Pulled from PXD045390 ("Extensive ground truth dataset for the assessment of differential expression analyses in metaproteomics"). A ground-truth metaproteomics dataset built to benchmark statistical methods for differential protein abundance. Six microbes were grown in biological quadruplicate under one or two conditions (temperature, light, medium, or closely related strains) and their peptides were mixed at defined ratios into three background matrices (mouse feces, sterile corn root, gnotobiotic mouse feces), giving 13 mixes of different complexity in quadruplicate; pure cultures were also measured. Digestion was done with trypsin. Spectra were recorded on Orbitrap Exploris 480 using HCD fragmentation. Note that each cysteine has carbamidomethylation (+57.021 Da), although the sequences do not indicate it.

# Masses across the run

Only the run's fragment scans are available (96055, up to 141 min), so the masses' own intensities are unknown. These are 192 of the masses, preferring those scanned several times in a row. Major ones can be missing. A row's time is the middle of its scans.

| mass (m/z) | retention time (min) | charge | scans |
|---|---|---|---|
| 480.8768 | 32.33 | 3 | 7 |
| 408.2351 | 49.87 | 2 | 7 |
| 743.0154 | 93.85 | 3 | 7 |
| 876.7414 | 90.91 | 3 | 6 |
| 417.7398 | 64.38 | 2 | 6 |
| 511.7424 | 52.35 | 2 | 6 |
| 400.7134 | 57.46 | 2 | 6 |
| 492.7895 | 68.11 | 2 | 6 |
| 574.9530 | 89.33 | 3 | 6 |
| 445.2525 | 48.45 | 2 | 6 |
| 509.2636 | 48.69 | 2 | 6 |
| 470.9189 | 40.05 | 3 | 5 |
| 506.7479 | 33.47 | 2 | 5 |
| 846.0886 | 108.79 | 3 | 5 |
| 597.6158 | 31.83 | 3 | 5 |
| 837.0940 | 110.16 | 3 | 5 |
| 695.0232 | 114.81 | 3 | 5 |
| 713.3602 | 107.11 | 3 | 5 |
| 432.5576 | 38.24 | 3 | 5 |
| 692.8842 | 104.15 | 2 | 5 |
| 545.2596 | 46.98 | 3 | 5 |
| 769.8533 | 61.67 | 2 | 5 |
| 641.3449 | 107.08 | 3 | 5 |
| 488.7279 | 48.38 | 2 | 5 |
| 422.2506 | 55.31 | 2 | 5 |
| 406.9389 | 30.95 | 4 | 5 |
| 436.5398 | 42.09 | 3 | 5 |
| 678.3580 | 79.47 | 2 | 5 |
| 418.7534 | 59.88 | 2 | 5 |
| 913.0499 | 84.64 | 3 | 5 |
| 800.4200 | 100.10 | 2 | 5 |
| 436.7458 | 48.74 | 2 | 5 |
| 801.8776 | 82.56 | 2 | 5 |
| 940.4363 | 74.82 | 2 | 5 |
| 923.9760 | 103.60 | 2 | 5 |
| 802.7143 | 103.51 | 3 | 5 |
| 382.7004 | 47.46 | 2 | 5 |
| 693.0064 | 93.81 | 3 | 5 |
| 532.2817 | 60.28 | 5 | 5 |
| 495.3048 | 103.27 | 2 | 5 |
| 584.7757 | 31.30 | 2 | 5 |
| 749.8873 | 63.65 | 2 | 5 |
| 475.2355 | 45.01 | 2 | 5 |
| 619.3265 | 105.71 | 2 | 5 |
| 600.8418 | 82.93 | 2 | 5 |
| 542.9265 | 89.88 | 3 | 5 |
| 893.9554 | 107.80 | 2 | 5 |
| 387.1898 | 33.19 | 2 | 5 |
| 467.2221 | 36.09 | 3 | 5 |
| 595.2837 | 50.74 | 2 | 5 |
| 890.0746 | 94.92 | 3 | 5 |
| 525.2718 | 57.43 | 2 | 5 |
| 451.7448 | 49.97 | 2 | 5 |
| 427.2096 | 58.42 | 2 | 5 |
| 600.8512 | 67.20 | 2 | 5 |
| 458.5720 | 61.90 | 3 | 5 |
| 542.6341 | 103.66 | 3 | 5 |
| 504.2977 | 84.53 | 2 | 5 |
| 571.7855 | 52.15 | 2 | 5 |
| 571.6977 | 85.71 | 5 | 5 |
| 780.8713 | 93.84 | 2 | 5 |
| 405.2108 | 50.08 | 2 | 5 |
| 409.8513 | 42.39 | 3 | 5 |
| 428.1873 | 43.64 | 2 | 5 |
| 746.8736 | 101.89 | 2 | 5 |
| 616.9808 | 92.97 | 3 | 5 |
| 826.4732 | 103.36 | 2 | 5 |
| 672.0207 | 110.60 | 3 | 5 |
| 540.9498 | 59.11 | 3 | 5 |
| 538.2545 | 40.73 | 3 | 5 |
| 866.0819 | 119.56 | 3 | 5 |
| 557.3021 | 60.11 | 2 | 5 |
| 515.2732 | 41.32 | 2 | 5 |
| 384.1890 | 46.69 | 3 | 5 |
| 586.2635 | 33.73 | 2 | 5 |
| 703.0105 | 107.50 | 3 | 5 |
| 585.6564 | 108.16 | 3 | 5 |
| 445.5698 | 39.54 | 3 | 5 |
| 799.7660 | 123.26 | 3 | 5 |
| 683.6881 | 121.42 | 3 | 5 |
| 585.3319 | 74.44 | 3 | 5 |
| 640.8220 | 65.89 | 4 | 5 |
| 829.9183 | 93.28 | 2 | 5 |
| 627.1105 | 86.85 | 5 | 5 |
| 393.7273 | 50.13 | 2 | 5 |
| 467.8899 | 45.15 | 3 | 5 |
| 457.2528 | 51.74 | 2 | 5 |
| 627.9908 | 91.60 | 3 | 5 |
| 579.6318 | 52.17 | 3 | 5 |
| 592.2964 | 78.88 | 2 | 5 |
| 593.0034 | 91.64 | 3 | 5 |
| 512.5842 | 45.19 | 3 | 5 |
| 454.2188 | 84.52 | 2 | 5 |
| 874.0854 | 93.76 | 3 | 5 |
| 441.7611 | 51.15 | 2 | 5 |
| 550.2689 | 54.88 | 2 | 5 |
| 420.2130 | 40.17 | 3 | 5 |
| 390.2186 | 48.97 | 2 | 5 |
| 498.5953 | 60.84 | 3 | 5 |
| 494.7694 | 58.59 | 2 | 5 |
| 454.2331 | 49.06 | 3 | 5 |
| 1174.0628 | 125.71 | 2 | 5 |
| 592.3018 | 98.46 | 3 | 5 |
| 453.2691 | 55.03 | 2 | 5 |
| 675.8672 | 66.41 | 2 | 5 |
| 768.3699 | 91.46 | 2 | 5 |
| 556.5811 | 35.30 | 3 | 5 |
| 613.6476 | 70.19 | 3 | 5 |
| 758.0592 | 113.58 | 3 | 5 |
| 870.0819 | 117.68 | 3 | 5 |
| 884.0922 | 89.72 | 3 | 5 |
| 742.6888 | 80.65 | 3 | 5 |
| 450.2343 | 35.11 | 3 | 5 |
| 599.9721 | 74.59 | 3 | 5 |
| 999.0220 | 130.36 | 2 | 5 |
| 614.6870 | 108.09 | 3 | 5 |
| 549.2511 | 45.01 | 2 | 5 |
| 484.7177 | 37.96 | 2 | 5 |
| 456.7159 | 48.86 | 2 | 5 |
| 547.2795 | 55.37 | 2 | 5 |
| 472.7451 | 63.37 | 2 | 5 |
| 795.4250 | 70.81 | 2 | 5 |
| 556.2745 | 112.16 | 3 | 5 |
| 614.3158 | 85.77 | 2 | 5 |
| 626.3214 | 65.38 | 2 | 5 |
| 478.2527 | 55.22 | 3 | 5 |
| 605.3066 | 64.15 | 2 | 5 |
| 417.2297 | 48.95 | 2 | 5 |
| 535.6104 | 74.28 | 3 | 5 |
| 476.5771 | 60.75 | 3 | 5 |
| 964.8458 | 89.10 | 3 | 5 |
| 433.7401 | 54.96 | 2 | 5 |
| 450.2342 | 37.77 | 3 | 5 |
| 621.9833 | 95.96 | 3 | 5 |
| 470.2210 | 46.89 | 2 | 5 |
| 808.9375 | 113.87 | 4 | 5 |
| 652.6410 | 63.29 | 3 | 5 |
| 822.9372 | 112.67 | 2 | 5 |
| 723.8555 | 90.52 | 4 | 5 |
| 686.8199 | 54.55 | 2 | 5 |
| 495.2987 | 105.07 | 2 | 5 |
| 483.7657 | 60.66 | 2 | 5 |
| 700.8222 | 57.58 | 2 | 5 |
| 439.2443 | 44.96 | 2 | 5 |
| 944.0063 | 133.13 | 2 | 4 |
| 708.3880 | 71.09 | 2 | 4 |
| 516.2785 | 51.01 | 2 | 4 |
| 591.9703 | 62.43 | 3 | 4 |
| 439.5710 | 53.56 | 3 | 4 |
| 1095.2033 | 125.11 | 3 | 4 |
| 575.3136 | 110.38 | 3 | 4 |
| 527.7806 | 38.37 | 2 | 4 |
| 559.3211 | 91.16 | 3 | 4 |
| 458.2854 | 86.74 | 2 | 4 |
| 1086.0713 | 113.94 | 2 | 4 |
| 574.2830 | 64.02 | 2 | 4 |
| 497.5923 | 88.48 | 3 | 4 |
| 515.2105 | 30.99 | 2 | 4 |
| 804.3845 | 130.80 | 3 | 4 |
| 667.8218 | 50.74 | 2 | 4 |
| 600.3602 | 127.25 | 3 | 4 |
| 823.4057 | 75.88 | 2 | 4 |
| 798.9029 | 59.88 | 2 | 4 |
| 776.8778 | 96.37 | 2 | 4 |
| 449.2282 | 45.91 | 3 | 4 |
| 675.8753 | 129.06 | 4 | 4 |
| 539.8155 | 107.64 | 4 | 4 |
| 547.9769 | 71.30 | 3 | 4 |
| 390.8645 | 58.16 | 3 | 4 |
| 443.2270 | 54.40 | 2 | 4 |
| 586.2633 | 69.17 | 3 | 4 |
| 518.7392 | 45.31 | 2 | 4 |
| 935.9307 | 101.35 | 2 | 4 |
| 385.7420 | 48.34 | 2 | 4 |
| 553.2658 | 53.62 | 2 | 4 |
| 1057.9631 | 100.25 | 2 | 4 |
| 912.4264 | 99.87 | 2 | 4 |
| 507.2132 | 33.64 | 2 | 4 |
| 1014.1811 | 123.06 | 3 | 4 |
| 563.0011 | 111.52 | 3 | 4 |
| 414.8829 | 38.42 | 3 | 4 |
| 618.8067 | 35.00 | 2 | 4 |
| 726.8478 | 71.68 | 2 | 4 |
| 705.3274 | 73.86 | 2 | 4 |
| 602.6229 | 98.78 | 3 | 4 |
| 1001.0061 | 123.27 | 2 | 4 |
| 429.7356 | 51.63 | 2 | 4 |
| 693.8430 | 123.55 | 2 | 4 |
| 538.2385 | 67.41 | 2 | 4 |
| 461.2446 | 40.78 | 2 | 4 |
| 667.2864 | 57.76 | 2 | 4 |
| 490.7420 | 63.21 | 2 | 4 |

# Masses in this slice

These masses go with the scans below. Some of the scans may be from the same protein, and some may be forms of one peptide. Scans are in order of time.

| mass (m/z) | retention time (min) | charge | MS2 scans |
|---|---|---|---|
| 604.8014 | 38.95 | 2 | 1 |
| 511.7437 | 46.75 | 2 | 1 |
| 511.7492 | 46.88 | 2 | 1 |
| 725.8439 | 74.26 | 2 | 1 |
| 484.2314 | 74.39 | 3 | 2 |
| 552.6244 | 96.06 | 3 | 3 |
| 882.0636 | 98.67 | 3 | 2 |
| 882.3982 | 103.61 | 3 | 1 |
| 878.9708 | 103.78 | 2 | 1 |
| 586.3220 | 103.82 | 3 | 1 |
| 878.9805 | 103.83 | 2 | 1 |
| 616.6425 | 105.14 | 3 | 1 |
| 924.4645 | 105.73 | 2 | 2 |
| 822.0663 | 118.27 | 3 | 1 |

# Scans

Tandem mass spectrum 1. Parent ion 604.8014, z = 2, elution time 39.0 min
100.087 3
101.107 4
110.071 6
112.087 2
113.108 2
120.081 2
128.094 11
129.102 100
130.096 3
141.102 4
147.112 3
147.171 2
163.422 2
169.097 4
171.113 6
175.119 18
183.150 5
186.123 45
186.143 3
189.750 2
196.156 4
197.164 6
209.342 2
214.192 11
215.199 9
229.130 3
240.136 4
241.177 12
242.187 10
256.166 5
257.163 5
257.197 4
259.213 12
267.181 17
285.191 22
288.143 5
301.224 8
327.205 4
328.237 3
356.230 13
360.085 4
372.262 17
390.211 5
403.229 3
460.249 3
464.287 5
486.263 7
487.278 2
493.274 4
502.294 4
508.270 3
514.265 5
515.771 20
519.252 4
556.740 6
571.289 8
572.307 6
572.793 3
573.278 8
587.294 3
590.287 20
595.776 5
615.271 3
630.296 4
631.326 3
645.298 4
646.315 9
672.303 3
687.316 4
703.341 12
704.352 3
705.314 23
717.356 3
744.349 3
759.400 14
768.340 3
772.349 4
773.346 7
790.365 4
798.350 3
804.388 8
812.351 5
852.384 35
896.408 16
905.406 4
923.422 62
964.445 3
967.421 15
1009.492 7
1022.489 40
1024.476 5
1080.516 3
Top candidate: GKVAFDAESQR with an M+1 precursor - very likely
Source protein: Sarcosine oxidase alpha subunit (soxA1, Q1MBS1, Rhizobium johnstonii)
Fragment matches: y1 at 175.119, y3 at 390.211, y4 at 519.252, y5 at 590.287, y6 at 705.314, y7 at 852.384, y8 at 923.422, y9 at 1022.489, b2 at 186.123, b3 at 285.191, b4 at 356.230, y8-H2O at 905.406, b2-NH3 at 169.097, b3-H2O at 267.181, a3 at 257.197, a4 at 328.237, immonium K at 101.107, immonium R-NH3 at 112.087, immonium F at 120.081

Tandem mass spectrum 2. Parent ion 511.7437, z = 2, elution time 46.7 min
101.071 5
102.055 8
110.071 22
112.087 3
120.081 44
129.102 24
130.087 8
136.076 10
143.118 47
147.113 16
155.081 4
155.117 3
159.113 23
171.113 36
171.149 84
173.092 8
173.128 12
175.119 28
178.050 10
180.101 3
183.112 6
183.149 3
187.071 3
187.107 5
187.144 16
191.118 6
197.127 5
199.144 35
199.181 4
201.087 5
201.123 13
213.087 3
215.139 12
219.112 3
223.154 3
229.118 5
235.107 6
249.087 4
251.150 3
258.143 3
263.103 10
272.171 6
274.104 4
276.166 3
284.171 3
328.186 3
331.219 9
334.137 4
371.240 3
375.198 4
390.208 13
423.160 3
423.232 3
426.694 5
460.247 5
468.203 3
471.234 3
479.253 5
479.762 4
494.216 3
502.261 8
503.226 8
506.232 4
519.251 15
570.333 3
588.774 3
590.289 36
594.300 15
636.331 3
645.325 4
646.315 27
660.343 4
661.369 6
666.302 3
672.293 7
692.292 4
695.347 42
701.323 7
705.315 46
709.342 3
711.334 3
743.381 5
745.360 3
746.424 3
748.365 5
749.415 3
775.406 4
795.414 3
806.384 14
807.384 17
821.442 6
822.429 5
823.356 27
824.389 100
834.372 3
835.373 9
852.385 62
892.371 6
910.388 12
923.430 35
Top candidate: VAFDAESQR - very likely
Source protein: Sarcosine oxidase alpha subunit (soxA1, Q1MBS1, Rhizobium johnstonii)
Fragment matches: y1 at 175.119, y3 at 390.208, y4 at 519.251, y5 at 590.289, y6 at 705.315, y7 at 852.385, y7^2+ at 426.694, b2 at 171.113, y7-H2O at 834.372, a2 at 143.118, int(AFD) at 334.137, immonium Q at 101.071, immonium E at 102.055, immonium R-NH3 at 112.087, immonium F at 120.081

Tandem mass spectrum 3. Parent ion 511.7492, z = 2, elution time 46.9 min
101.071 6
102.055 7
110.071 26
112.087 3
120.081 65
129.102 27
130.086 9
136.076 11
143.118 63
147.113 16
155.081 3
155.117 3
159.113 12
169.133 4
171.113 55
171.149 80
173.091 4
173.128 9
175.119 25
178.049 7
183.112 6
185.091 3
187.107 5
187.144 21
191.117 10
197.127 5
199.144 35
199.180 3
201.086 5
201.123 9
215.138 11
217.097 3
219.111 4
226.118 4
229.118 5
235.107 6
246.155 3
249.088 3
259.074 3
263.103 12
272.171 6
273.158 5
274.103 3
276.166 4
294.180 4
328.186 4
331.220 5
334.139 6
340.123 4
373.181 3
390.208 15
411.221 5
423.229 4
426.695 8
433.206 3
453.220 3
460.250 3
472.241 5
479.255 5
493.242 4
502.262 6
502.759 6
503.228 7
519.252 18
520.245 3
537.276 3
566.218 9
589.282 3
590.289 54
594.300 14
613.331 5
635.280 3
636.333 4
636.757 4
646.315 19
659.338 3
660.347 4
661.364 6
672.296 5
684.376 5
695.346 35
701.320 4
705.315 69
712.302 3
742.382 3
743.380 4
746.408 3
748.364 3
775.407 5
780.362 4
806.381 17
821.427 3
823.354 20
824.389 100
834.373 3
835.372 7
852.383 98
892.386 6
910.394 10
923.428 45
Same precursor as scan 2 and at about the same time. The peaks in common include that scan's b2, y1, y3, y4, y5, y6, y7 and y7^2+.
Top candidate: VAFDAESQR - near certain
Source protein: Sarcosine oxidase alpha subunit (soxA1, Q1MBS1, Rhizobium johnstonii)
Fragment matches: y1 at 175.119, y3 at 390.208, y4 at 519.252, y5 at 590.289, y6 at 705.315, y7 at 852.383, y7^2+ at 426.695, y8 at 923.428, b2 at 171.113, b4 at 433.206, y3-NH3 at 373.181, y7-H2O at 834.373, a2 at 143.118, int(AE-CO) at 173.091, int(AF-CO) at 191.117, int(AE) at 201.086, int(AF) at 219.111, int(FD-CO) at 235.107, int(FD) at 263.103, int(AFD) at 334.139, immonium Q at 101.071, immonium E at 102.055, immonium R-NH3 at 112.087, immonium F at 120.081

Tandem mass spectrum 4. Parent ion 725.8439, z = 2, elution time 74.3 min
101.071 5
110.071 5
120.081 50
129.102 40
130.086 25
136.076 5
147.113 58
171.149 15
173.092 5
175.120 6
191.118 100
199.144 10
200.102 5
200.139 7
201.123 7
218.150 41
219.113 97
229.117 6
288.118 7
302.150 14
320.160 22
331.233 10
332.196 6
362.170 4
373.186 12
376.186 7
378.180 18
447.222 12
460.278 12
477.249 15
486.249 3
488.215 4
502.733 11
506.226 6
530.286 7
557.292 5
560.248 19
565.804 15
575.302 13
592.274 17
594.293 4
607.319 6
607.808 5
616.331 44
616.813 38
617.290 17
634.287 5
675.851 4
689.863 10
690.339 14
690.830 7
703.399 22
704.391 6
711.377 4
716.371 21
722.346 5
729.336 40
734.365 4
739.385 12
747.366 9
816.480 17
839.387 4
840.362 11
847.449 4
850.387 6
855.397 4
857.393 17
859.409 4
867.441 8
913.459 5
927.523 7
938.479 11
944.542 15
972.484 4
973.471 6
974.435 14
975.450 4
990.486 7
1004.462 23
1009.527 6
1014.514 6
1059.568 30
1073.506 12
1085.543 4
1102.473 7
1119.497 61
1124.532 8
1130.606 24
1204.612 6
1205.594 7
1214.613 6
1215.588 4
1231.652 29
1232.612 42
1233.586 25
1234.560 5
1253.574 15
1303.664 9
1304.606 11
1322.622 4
Top candidate: AFIDFQHDVCAK - near certain
Source protein: Sarcosine oxidase alpha subunit (soxA1, Q1MBS1, Rhizobium johnstonii)
Fragment matches: y1 at 147.113, y2 at 218.150, y3 at 378.180, y4 at 477.249, y5 at 592.274, y6 at 729.336, y7 at 857.393, y8 at 1004.462, y8^2+ at 502.733, y9 at 1119.497, y9^2+ at 560.248, b2 at 219.113, b3 at 332.196, b4 at 447.222, b5 at 594.293, b6 at 722.346, b7 at 859.409, b8 at 974.435, b9 at 1073.506, y1-H2O at 129.102, y1-NH3 at 130.086, y2-H2O at 200.139, y2-NH3 at 201.123, y7-H2O at 839.387, y7-NH3 at 840.362, y9-NH3 at 1102.473, a2 at 191.118, int(ID) at 229.117, int(FID) at 376.186, immonium Q at 101.071, immonium H at 110.071, immonium F at 120.081
Probably co-isolated: AFTADQLKDELAK, 2+, precursor 725.38. Ions: b3 at 320.160, y3 at 331.233, y4 at 460.278, b5 at 506.226, y5 at 575.302, b6 at 634.287, y6 at 703.399, b7 at 747.366, y7 at 816.480, y8 at 944.542, b9 at 990.486, y9 at 1059.568, y10 at 1130.606, y11 at 1231.652, b11 at 1232.612

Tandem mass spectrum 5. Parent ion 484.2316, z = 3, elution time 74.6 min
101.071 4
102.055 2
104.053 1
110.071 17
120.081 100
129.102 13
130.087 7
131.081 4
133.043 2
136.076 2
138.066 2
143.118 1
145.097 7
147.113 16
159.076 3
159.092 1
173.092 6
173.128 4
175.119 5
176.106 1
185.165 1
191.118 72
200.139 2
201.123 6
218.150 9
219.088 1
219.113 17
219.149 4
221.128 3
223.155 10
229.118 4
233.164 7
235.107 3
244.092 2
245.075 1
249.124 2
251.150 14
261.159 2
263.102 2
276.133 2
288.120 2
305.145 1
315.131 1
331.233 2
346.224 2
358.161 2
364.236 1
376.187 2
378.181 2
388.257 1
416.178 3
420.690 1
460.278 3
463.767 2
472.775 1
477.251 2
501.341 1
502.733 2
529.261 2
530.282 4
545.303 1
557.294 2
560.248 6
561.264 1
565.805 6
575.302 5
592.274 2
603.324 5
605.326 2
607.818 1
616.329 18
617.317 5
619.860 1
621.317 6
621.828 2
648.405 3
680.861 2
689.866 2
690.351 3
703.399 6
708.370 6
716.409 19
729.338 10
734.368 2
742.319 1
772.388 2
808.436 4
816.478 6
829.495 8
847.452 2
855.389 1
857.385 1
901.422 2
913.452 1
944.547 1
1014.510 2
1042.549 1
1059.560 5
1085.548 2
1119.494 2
The same neutral mass as scan 4, at another charge and at about the same time. The peaks in common include scan 4's y3, y4, y5, y6, y7, y8^2+, y9 and y9^2+.
Top candidate: AFIDFQHDVCAK - near certain
Source protein: Sarcosine oxidase alpha subunit (soxA1, Q1MBS1, Rhizobium johnstonii)
Fragment matches: y1 at 147.113, y2 at 218.150, y3 at 378.181, y4 at 477.251, y5 at 592.274, y6 at 729.338, y7 at 857.385, y8^2+ at 502.733, y9 at 1119.494, y9^2+ at 560.248, b2 at 219.113, y1-H2O at 129.102, y1-NH3 at 130.087, y2-H2O at 200.139, y2-NH3 at 201.123, y7-NH3^2+ at 420.690, a2 at 191.118, int(ID) at 229.118, int(FI-CO) at 233.164, int(DF-CO) at 235.107, int(FI) at 261.159, int(DF) at 263.102, int(FQ) at 276.133, int(FID) at 376.187, immonium Q at 101.071, immonium H at 110.071, immonium F at 120.081, immonium C(cam) at 133.043
Probably co-isolated: AFTADQLKDELAK, 3+, precursor 483.92. Ions: y3 at 331.233, y4 at 460.278, y5 at 575.302, y6 at 703.399, y7 at 816.478, y8 at 944.547, y9 at 1059.560

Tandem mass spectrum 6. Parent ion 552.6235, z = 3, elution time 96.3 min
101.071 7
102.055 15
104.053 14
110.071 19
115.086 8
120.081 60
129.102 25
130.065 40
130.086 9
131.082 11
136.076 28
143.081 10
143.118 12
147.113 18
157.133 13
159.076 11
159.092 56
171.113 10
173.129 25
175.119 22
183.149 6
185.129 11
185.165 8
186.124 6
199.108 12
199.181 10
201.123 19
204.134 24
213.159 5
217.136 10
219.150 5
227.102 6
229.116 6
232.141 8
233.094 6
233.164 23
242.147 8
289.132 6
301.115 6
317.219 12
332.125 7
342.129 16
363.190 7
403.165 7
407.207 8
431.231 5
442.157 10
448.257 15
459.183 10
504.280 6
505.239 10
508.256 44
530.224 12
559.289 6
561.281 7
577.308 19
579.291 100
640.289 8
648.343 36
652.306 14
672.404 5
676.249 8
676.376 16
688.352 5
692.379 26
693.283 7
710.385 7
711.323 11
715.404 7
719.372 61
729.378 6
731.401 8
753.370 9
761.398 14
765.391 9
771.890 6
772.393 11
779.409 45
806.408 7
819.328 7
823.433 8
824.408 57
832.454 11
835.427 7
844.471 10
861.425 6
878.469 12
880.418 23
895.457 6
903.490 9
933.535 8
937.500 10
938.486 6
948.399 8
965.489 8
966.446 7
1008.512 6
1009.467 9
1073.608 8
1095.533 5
Top candidate: LSNMHGLAIAAEMLGK - near certain
Source protein: Sarcosine oxidase alpha subunit (soxA1, Q1MBS1, Rhizobium johnstonii)
Fragment matches: y1 at 147.113, y2 at 204.134, y3 at 317.219, y4 at 448.257, y5 at 577.308, y6 at 648.343, y7 at 719.372, y8 at 832.454, y9 at 903.490, y11 at 1073.608, y15^2+ at 771.890, b2 at 201.123, b6 at 640.289, b7 at 753.370, b8 at 824.408, b9 at 937.500, b10 at 1008.512, y1-H2O at 129.102, y1-NH3 at 130.086, y2-H2O at 186.124, y4-NH3 at 431.231, y5-H2O at 559.289, b8-H2O at 806.408, a2 at 173.129, int(AEM) at 332.125, int(AAEM) at 403.165, immonium E at 102.055, immonium M at 104.053, immonium H at 110.071, y15^2+ isotope at 772.393
Probably co-isolated: ASDNAAYWSIATTMR, 3+, precursor 553.26. Ions: b2 at 159.076, y1 at 175.119, y3 at 407.207, b5 at 459.183, y4 at 508.256, y5 at 579.291, y6 at 692.379, b7 at 693.283, y7 at 779.409, y8 at 965.489

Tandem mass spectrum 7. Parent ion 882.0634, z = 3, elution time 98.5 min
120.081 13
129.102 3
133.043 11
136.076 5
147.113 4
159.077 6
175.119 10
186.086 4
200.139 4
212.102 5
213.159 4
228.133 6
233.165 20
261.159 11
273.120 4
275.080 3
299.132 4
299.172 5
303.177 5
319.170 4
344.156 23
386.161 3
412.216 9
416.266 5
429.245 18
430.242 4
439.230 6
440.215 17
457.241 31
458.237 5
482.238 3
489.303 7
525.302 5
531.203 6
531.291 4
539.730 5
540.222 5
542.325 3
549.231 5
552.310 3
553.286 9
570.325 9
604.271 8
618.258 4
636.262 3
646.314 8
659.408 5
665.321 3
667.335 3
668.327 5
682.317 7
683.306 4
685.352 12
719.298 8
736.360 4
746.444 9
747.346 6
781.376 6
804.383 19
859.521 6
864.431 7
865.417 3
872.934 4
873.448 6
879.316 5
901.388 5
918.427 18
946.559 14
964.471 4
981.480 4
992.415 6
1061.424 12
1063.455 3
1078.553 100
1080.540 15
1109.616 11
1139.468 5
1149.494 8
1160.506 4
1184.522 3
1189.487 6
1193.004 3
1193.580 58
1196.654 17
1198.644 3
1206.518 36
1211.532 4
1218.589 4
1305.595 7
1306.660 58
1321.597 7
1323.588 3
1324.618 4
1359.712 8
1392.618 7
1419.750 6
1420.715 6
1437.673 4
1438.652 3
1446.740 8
Top candidate: FLPGSYAQDCLSVGACNGTDDLQR - near certain
Source protein: Sarcosine oxidase alpha subunit (soxA1, Q1MBS1, Rhizobium johnstonii)
Fragment matches: y1 at 175.119, y2 at 303.177, y3 at 416.266, y4 at 531.291, y5 at 646.314, y7 at 804.383, y8 at 918.427, y9^2+ at 539.730, y10 at 1149.494, y11 at 1206.518, y12 at 1305.595, y13 at 1392.618, b2 at 261.159, b6 at 665.321, b7 at 736.360, b8 at 864.431, b10 at 1139.468, b13 at 1438.652, y8-NH3 at 901.388, y9-NH3 at 1061.424, y11-NH3 at 1189.487, y19-NH3^2+ at 1063.455, b12-H2O at 1321.597, a2 at 233.165, int(VGA) at 228.133, int(NGT) at 273.120, int(PGSYAQ) at 604.271, immonium F at 120.081, immonium C(cam) at 133.043, immonium Y at 136.076
Probably co-isolated: ASANILDPVTVEAYGSR, 2+, precursor 881.95. Ions: b2 at 159.077, y3 at 319.170, b4 at 344.156, b5 at 457.241, y4 at 482.238, b6 at 570.325, y6 at 682.317, b7 at 685.352, y10 at 1078.553, y11 at 1193.580, y12 at 1306.660, y13 at 1419.750

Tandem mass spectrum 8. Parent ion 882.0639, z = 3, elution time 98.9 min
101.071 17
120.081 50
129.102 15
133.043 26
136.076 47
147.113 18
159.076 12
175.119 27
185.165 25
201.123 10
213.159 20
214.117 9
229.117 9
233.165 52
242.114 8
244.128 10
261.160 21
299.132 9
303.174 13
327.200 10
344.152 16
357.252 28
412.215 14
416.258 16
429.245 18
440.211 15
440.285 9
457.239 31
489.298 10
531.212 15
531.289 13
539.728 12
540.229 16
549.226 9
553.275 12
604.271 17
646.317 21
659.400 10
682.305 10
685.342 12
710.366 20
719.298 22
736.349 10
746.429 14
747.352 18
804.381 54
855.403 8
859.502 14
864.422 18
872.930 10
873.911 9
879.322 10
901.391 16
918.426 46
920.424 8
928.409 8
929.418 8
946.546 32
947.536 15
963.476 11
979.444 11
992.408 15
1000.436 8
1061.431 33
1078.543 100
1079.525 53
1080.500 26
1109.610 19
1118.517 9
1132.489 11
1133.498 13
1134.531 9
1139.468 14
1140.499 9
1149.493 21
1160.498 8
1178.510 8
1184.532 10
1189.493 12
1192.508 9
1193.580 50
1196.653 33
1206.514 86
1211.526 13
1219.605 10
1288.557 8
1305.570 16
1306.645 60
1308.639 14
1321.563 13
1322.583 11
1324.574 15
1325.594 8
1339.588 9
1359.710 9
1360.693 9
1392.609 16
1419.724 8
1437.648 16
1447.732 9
The same precursor as scan 7 and at about the same time. Shared peaks include that scan's y5, y7, y8, y9^2+, y10, y11, y12 and y13.
Top candidate: FLPGSYAQDCLSVGACNGTDDLQR - near certain
Source protein: Sarcosine oxidase alpha subunit (soxA1, Q1MBS1, Rhizobium johnstonii)
Fragment matches: y1 at 175.119, y2 at 303.174, y3 at 416.258, y4 at 531.289, y5 at 646.317, y6 at 747.352, y7 at 804.381, y8 at 918.426, y9^2+ at 539.728, y10 at 1149.493, y11 at 1206.514, y12 at 1305.570, y13 at 1392.609, y22^2+ at 1192.508, b2 at 261.160, b7 at 736.349, b8 at 864.422, b9 at 979.444, b10 at 1139.468, b12 at 1339.588, y8-NH3 at 901.391, y9-NH3 at 1061.431, y9-NH3^2+ at 531.212, y10-NH3 at 1132.489, y11-NH3 at 1189.493, y12-NH3 at 1288.557, b12-H2O at 1321.563, b12-NH3 at 1322.583, a2 at 233.165, int(PGS) at 242.114, int(SVG) at 244.128, int(PGSYAQ) at 604.271, immonium Q at 101.071, immonium F at 120.081, immonium C(cam) at 133.043, immonium Y at 136.076, y10-NH3 isotope at 1133.498

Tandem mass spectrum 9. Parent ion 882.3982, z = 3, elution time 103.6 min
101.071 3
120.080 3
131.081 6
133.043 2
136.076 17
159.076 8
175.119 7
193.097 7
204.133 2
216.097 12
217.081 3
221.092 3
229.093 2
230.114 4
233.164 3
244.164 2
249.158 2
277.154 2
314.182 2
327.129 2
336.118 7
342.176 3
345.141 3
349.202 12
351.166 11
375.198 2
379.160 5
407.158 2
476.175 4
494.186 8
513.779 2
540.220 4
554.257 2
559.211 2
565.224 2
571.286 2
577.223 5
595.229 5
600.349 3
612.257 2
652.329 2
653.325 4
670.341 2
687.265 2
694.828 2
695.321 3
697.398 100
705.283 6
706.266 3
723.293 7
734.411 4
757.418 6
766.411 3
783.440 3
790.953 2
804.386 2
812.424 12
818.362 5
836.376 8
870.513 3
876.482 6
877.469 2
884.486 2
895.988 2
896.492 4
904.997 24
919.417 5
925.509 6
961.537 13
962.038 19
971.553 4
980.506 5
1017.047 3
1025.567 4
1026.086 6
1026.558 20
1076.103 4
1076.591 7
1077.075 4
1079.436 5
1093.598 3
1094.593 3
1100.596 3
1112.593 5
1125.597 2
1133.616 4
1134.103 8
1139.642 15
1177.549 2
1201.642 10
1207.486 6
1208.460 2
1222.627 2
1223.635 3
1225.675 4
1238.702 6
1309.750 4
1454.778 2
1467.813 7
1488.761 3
Top candidate: FLPGSYAQDCLSVGACN(deam)GTDDLQR - toss-up
Source protein: Sarcosine oxidase alpha subunit (soxA1, Q1MBS1, Rhizobium johnstonii), if the peptide is right
Fragment matches: y1 at 175.119, y7 at 804.386, y8 at 919.417, y9 at 1079.436, y9^2+ at 540.220, y11 at 1207.486, a2 at 233.164, immonium Q at 101.071, immonium F at 120.080, immonium C(cam) at 133.043, immonium Y at 136.076

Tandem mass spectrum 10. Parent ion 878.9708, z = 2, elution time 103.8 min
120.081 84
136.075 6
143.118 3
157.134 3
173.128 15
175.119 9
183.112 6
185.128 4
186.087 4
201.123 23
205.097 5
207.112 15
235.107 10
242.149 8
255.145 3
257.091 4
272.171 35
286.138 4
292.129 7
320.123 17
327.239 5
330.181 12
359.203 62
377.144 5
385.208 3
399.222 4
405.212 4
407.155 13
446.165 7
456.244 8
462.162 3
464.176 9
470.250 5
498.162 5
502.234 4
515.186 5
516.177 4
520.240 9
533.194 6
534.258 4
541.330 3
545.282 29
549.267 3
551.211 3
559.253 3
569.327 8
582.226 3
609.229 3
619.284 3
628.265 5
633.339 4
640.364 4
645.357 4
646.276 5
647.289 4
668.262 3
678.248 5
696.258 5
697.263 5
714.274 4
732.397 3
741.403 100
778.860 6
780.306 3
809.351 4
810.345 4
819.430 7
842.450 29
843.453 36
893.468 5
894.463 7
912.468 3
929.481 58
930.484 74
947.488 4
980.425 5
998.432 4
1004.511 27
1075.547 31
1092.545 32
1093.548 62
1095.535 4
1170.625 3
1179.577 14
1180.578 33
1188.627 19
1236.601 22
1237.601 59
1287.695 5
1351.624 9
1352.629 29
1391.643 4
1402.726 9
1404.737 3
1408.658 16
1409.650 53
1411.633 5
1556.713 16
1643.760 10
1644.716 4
Top candidate: ALGIDVLAGQSVVNTSGR - very likely
Source protein: Sarcosine oxidase alpha subunit (soxA1, Q1MBS1, Rhizobium johnstonii)
Fragment matches: y1 at 175.119, y5 at 534.258, y7 at 732.397, y8 at 819.430, y9 at 947.488, y10 at 1004.511, y11 at 1075.547, y12 at 1188.627, y13 at 1287.695, y14 at 1402.726, y17^2+ at 843.453, b2 at 185.128, b3 at 242.149, b6 at 569.327, y9-H2O at 929.481, y12-H2O at 1170.625, a2 at 157.134, a6 at 541.330
Probably co-isolated: ISFGDGSYSTPVWSPR, 2+, precursor 878.42. Ions: b2 at 201.123, y2 at 272.171, y3 at 359.203, b4 at 405.212, b5 at 520.240, y4 at 545.282, y6 at 741.403, y7 at 842.450, y9 at 1092.545, y10 at 1179.577, y11 at 1236.601, y12 at 1351.624

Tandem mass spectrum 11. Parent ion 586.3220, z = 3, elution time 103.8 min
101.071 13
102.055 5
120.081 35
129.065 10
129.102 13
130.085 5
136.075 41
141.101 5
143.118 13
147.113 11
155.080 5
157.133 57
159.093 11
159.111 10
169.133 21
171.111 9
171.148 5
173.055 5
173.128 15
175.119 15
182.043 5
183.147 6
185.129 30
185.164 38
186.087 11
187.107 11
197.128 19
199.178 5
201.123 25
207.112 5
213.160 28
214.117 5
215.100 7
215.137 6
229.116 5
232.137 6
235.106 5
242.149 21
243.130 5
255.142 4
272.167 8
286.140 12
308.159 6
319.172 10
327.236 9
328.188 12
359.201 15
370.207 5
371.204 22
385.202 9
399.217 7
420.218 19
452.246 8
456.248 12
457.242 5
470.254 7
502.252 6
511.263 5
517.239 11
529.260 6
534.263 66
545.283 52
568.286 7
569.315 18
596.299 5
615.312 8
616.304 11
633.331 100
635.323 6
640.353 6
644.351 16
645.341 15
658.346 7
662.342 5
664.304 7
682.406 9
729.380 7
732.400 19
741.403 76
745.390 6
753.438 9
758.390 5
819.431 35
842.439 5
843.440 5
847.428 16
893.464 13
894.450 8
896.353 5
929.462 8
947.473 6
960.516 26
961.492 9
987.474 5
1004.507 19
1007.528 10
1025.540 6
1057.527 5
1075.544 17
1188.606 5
Same neutral mass as scan 10, in a different charge state and at about the same time. Recurring here: that scan's b3, y1, y5, y7, y8, y9, y10 and y11.
Top candidate: ALGIDVLAGQSVVNTSGR - near certain
Source protein: Sarcosine oxidase alpha subunit (soxA1, Q1MBS1, Rhizobium johnstonii)
Fragment matches: y1 at 175.119, y2 at 232.137, y3 at 319.172, y4 at 420.218, y5 at 534.263, y6 at 633.331, y7 at 732.400, y8 at 819.431, y9 at 947.473, y10 at 1004.507, y11 at 1075.544, y13^2+ at 644.351, b2 at 185.129, b3 at 242.149, b5 at 470.254, b7 at 682.406, b8 at 753.438, y5-NH3 at 517.239, y6-H2O at 615.312, y6-NH3 at 616.304, y6-H2O^2+ at 308.159, y9-H2O at 929.462, y10-NH3 at 987.474, y11-H2O at 1057.527, b5-H2O at 452.246, a2 at 157.133, int(GID) at 286.140, int(IDV) at 328.188, int(LAGQ) at 370.207, immonium Q at 101.071

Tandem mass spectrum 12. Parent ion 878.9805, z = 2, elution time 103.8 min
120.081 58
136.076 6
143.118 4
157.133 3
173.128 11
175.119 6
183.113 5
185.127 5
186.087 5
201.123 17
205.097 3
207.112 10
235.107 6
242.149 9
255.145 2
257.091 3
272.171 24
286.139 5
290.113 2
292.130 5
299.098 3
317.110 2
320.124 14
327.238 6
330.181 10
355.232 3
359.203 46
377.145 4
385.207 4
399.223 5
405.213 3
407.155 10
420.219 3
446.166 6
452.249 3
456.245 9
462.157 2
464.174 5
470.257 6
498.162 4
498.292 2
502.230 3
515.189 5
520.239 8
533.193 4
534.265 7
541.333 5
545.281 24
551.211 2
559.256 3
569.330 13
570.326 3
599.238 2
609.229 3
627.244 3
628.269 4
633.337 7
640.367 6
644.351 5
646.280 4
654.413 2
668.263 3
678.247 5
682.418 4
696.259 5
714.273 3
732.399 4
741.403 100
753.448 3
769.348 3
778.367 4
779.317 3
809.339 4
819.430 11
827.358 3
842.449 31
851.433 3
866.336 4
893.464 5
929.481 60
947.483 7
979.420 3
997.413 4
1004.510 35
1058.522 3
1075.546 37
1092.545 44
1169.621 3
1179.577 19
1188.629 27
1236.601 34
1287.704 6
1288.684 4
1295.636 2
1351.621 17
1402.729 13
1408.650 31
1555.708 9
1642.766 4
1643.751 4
Same neutral mass as scan 11, in a different charge state and at about the same time. The peaks in common include that scan's y5, y6, y7, y8, y9, y10, y11 and y13^2+.
Top candidate: ALGIDVLAGQSVVNTSGR - near certain
Source protein: Sarcosine oxidase alpha subunit (soxA1, Q1MBS1, Rhizobium johnstonii)
Fragment matches: y1 at 175.119, y4 at 420.219, y5 at 534.265, y6 at 633.337, y7 at 732.399, y8 at 819.430, y9 at 947.483, y10 at 1004.510, y11 at 1075.546, y12 at 1188.629, y13 at 1287.704, y13^2+ at 644.351, y14 at 1402.729, b2 at 185.127, b3 at 242.149, b4 at 355.232, b5 at 470.257, b6 at 569.330, b7 at 682.418, b8 at 753.448, y9-H2O at 929.481, y11-NH3 at 1058.522, b5-H2O at 452.249, a2 at 157.133, a4 at 327.238, a6 at 541.333, a7 at 654.413, int(GID) at 286.139, int(GIDV) at 385.207, int(LGID) at 399.223
Probably co-isolated: ISFGDGSYSTPVWSPR, 2+, precursor 878.42. Ions: b2 at 201.123, y2 at 272.171, y3 at 359.203, b4 at 405.213, b5 at 520.239, y4 at 545.281, y6 at 741.403, b8 at 827.358, y7 at 842.449, y9 at 1092.545, y10 at 1179.577, y11 at 1236.601, y12 at 1351.621, y13 at 1408.650, y14 at 1555.708

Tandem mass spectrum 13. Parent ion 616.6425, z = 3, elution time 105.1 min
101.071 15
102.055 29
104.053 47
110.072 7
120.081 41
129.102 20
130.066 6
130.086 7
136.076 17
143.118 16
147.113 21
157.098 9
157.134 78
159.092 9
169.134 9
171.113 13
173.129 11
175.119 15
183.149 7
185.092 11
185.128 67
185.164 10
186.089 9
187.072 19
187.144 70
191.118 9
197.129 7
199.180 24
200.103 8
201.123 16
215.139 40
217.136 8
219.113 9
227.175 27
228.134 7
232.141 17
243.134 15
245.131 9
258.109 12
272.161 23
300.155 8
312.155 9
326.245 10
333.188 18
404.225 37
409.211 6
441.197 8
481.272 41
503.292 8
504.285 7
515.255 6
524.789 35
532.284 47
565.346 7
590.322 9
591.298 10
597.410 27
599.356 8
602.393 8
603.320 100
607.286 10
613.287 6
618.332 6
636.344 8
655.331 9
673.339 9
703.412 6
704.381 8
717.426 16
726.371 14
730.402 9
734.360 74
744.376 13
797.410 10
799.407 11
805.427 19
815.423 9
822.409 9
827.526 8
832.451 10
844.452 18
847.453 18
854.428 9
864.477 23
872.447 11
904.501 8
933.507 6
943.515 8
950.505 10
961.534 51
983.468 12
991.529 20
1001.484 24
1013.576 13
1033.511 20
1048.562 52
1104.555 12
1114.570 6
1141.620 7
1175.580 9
Top candidate: TIEESLAAGELMAQATGR - near certain
Source protein: Sarcosine oxidase alpha subunit (soxA1, Q1MBS1, Rhizobium johnstonii)
Fragment matches: y1 at 175.119, y2 at 232.141, y3 at 333.188, y4 at 404.225, y5 at 532.284, y6 at 603.320, y7 at 734.360, y8 at 847.453, y10 at 1033.511, y11 at 1104.555, y12 at 1175.580, b2 at 215.139, b6 at 673.339, b7 at 744.376, b8 at 815.423, b9 at 872.447, b10 at 1001.484, b11 at 1114.570, y5-NH3 at 515.255, b2-H2O at 197.129, b6-H2O at 655.331, b7-H2O at 726.371, b8-H2O at 797.410, b9-H2O at 854.428, b10-H2O at 983.468, a2 at 187.144, int(AAG) at 200.103, int(AGE) at 258.109, int(SLA) at 272.161, int(GEL) at 300.155, immonium Q at 101.071, immonium E at 102.055, immonium M at 104.053

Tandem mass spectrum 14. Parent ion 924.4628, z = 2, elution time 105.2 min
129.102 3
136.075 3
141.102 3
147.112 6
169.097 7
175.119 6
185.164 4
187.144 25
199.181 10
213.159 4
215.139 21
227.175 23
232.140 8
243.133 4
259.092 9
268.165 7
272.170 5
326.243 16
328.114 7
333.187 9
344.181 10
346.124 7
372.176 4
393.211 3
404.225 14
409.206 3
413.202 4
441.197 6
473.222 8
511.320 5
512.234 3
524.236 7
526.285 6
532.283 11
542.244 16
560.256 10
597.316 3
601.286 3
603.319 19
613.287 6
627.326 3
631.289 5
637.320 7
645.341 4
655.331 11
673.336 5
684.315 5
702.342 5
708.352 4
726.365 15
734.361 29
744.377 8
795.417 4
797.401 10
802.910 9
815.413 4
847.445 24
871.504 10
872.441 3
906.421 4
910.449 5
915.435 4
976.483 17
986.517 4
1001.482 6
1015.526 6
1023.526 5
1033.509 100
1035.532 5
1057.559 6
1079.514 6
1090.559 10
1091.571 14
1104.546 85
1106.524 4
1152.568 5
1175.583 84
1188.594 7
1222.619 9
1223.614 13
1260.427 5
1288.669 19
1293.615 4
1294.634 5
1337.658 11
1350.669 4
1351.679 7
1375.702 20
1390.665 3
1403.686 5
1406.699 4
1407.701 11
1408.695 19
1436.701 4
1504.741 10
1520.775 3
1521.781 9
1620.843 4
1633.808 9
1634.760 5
The same neutral mass as scan 13, in a different charge state and at about the same time. Shared peaks include scan 13's y4, y5, y6, y7, y8, y10, y11 and y12.
Top candidate: TIEESLAAGELMAQATGR - near certain
Source protein: Sarcosine oxidase alpha subunit (soxA1, Q1MBS1, Rhizobium johnstonii)
Fragment matches: y1 at 175.119, y2 at 232.140, y3 at 333.187, y4 at 404.225, y5 at 532.283, y6 at 603.319, y7 at 734.361, y8 at 847.445, y9 at 976.483, y10 at 1033.509, y11 at 1104.546, y12 at 1175.583, y13 at 1288.669, y14 at 1375.702, y15 at 1504.741, b2 at 215.139, b3 at 344.181, b4 at 473.222, b5 at 560.256, b6 at 673.336, b7 at 744.377, b8 at 815.413, b9 at 872.441, b10 at 1001.482, b5-H2O at 542.244, b6-H2O at 655.331, b7-H2O at 726.365, b8-H2O at 797.401, a2 at 187.144, a6 at 645.341, int(IE) at 243.133, int(EE) at 259.092, int(EES-H2O) at 328.114, int(EES) at 346.124, int(IEE) at 372.176

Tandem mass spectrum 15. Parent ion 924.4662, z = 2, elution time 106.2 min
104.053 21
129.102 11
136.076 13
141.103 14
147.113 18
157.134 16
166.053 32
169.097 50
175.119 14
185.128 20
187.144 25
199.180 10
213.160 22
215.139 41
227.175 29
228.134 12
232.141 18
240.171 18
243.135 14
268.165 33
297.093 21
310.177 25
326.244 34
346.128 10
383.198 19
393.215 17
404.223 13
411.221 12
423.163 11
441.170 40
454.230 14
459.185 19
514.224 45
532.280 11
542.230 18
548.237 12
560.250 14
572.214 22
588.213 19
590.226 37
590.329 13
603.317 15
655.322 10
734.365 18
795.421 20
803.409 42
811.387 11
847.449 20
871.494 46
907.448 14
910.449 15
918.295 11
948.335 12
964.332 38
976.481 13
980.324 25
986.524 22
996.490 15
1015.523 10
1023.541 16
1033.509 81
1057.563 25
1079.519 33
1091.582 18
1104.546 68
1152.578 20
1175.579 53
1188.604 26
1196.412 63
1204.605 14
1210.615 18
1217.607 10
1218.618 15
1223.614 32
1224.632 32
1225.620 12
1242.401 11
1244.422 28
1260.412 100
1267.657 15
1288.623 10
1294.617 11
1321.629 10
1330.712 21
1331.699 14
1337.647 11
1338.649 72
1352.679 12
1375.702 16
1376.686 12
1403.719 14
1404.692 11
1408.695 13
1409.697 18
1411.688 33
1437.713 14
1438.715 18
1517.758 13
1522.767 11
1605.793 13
Same precursor as scan 14. Shared peaks include that scan's y6, y7, y8, y9, y10, y11, y12 and y14.
Top candidate: TIEESLAAGELMAQATGR - near certain
Source protein: Sarcosine oxidase alpha subunit (soxA1, Q1MBS1, Rhizobium johnstonii)
Fragment matches: y1 at 175.119, y2 at 232.141, y4 at 404.223, y5 at 532.280, y6 at 603.317, y7 at 734.365, y8 at 847.449, y9 at 976.481, y10 at 1033.509, y11 at 1104.546, y12 at 1175.579, y14 at 1375.702, b2 at 215.139, b5 at 560.250, b6-H2O at 655.322, a2 at 187.144, immonium M at 104.053

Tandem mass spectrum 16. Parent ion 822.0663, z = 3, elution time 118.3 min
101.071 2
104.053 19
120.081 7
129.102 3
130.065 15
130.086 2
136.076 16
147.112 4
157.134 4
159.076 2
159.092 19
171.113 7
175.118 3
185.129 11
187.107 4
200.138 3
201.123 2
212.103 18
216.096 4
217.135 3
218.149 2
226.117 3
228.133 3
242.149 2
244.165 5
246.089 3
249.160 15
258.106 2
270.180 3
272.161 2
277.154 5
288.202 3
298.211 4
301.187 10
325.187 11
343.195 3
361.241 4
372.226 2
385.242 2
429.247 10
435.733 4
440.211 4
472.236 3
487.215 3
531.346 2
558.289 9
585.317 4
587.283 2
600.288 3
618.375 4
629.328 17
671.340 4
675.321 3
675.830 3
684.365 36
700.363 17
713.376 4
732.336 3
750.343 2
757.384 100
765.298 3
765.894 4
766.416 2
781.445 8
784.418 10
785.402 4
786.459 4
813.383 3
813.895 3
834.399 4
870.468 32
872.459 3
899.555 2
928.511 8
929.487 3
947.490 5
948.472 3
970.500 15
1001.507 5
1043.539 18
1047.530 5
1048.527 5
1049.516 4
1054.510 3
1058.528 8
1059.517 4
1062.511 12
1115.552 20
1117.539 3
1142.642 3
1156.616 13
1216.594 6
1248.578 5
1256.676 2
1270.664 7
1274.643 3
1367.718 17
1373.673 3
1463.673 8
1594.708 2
Top candidate: IAISAEQAYDWTGGMIGAAEGAGPK - near certain
Source protein: Sarcosine oxidase alpha subunit (soxA1, Q1MBS1, Rhizobium johnstonii)
Fragment matches: y1 at 147.112, y2 at 244.165, y3 at 301.187, y4 at 372.226, y5 at 429.247, y6 at 558.289, y7 at 629.328, y8 at 700.363, y9 at 757.384, y10 at 870.468, y10^2+ at 435.733, y11 at 1001.507, y12 at 1058.528, y13 at 1115.552, y14 at 1216.594, b2 at 185.129, b3 at 298.211, b4 at 385.242, b6 at 585.317, b7 at 713.376, b8 at 784.418, b9 at 947.490, b10 at 1062.511, b11 at 1248.578, b14 at 1463.673, b15 at 1594.708, y1-H2O at 129.102, y1-NH3 at 130.086, y14-NH3^2+ at 600.288, y16-H2O^2+ at 750.343, b8-H2O at 766.416, b9-H2O at 929.487, a2 at 157.134, int(SA) at 159.076, int(IG) at 171.113, int(IS) at 201.123, int(TGG) at 216.096, int(AGP) at 226.117, int(IGA) at 242.149, int(GGM) at 246.089, int(EQ) at 258.106, int(AIS) at 272.161, int(AISA) at 343.195, immonium Q at 101.071, immonium M at 104.053, immonium Y at 136.076, immonium W at 159.092
Probably co-isolated: LYPNIDFYSGITLK, 2+, precursor 822.44. Ions: b2 at 277.154, y3 at 361.241, y5 at 531.346, y7 at 781.445, y8 at 928.511, y9 at 1043.539, y10 at 1156.616, y11 at 1270.664, y12 at 1367.718

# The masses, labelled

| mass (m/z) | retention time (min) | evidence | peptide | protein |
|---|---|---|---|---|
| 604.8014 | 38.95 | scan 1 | GKVAFDAESQR with an M+1 precursor | soxA1 |
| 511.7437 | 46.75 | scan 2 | VAFDAESQR | soxA1 |
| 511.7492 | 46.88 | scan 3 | VAFDAESQR | soxA1 |
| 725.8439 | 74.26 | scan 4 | AFIDFQHDVCAK | soxA1 |
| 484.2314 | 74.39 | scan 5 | AFIDFQHDVCAK | soxA1 |
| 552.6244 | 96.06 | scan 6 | LSNMHGLAIAAEMLGK | soxA1 |
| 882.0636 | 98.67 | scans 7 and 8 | FLPGSYAQDCLSVGACNGTDDLQR | soxA1 |
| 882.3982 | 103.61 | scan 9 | FLPGSYAQDCLSVGACN(deam)GTDDLQR (only a guess) | soxA1, if the peptide is right |
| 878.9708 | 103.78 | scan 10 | ALGIDVLAGQSVVNTSGR | soxA1 |
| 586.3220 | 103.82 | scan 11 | ALGIDVLAGQSVVNTSGR | soxA1 |
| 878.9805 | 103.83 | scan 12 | ALGIDVLAGQSVVNTSGR | soxA1 |
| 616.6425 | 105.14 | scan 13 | TIEESLAAGELMAQATGR | soxA1 |
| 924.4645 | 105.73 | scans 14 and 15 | TIEESLAAGELMAQATGR | soxA1 |
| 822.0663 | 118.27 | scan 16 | IAISAEQAYDWTGGMIGAAEGAGPK | soxA1 |

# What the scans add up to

- Scans 1, 2, 3, 4, 5, 6, 7, 8, 10, 11, 12, 13, 14, 15 and 16: 8 peptides of Sarcosine oxidase alpha subunit (soxA1, Q1MBS1, Rhizobium johnstonii). These scans cover residues 371-388, 430-482, 488-512, 517-528 and 559-574 of its 997 residues. Scan 9 may belong here too.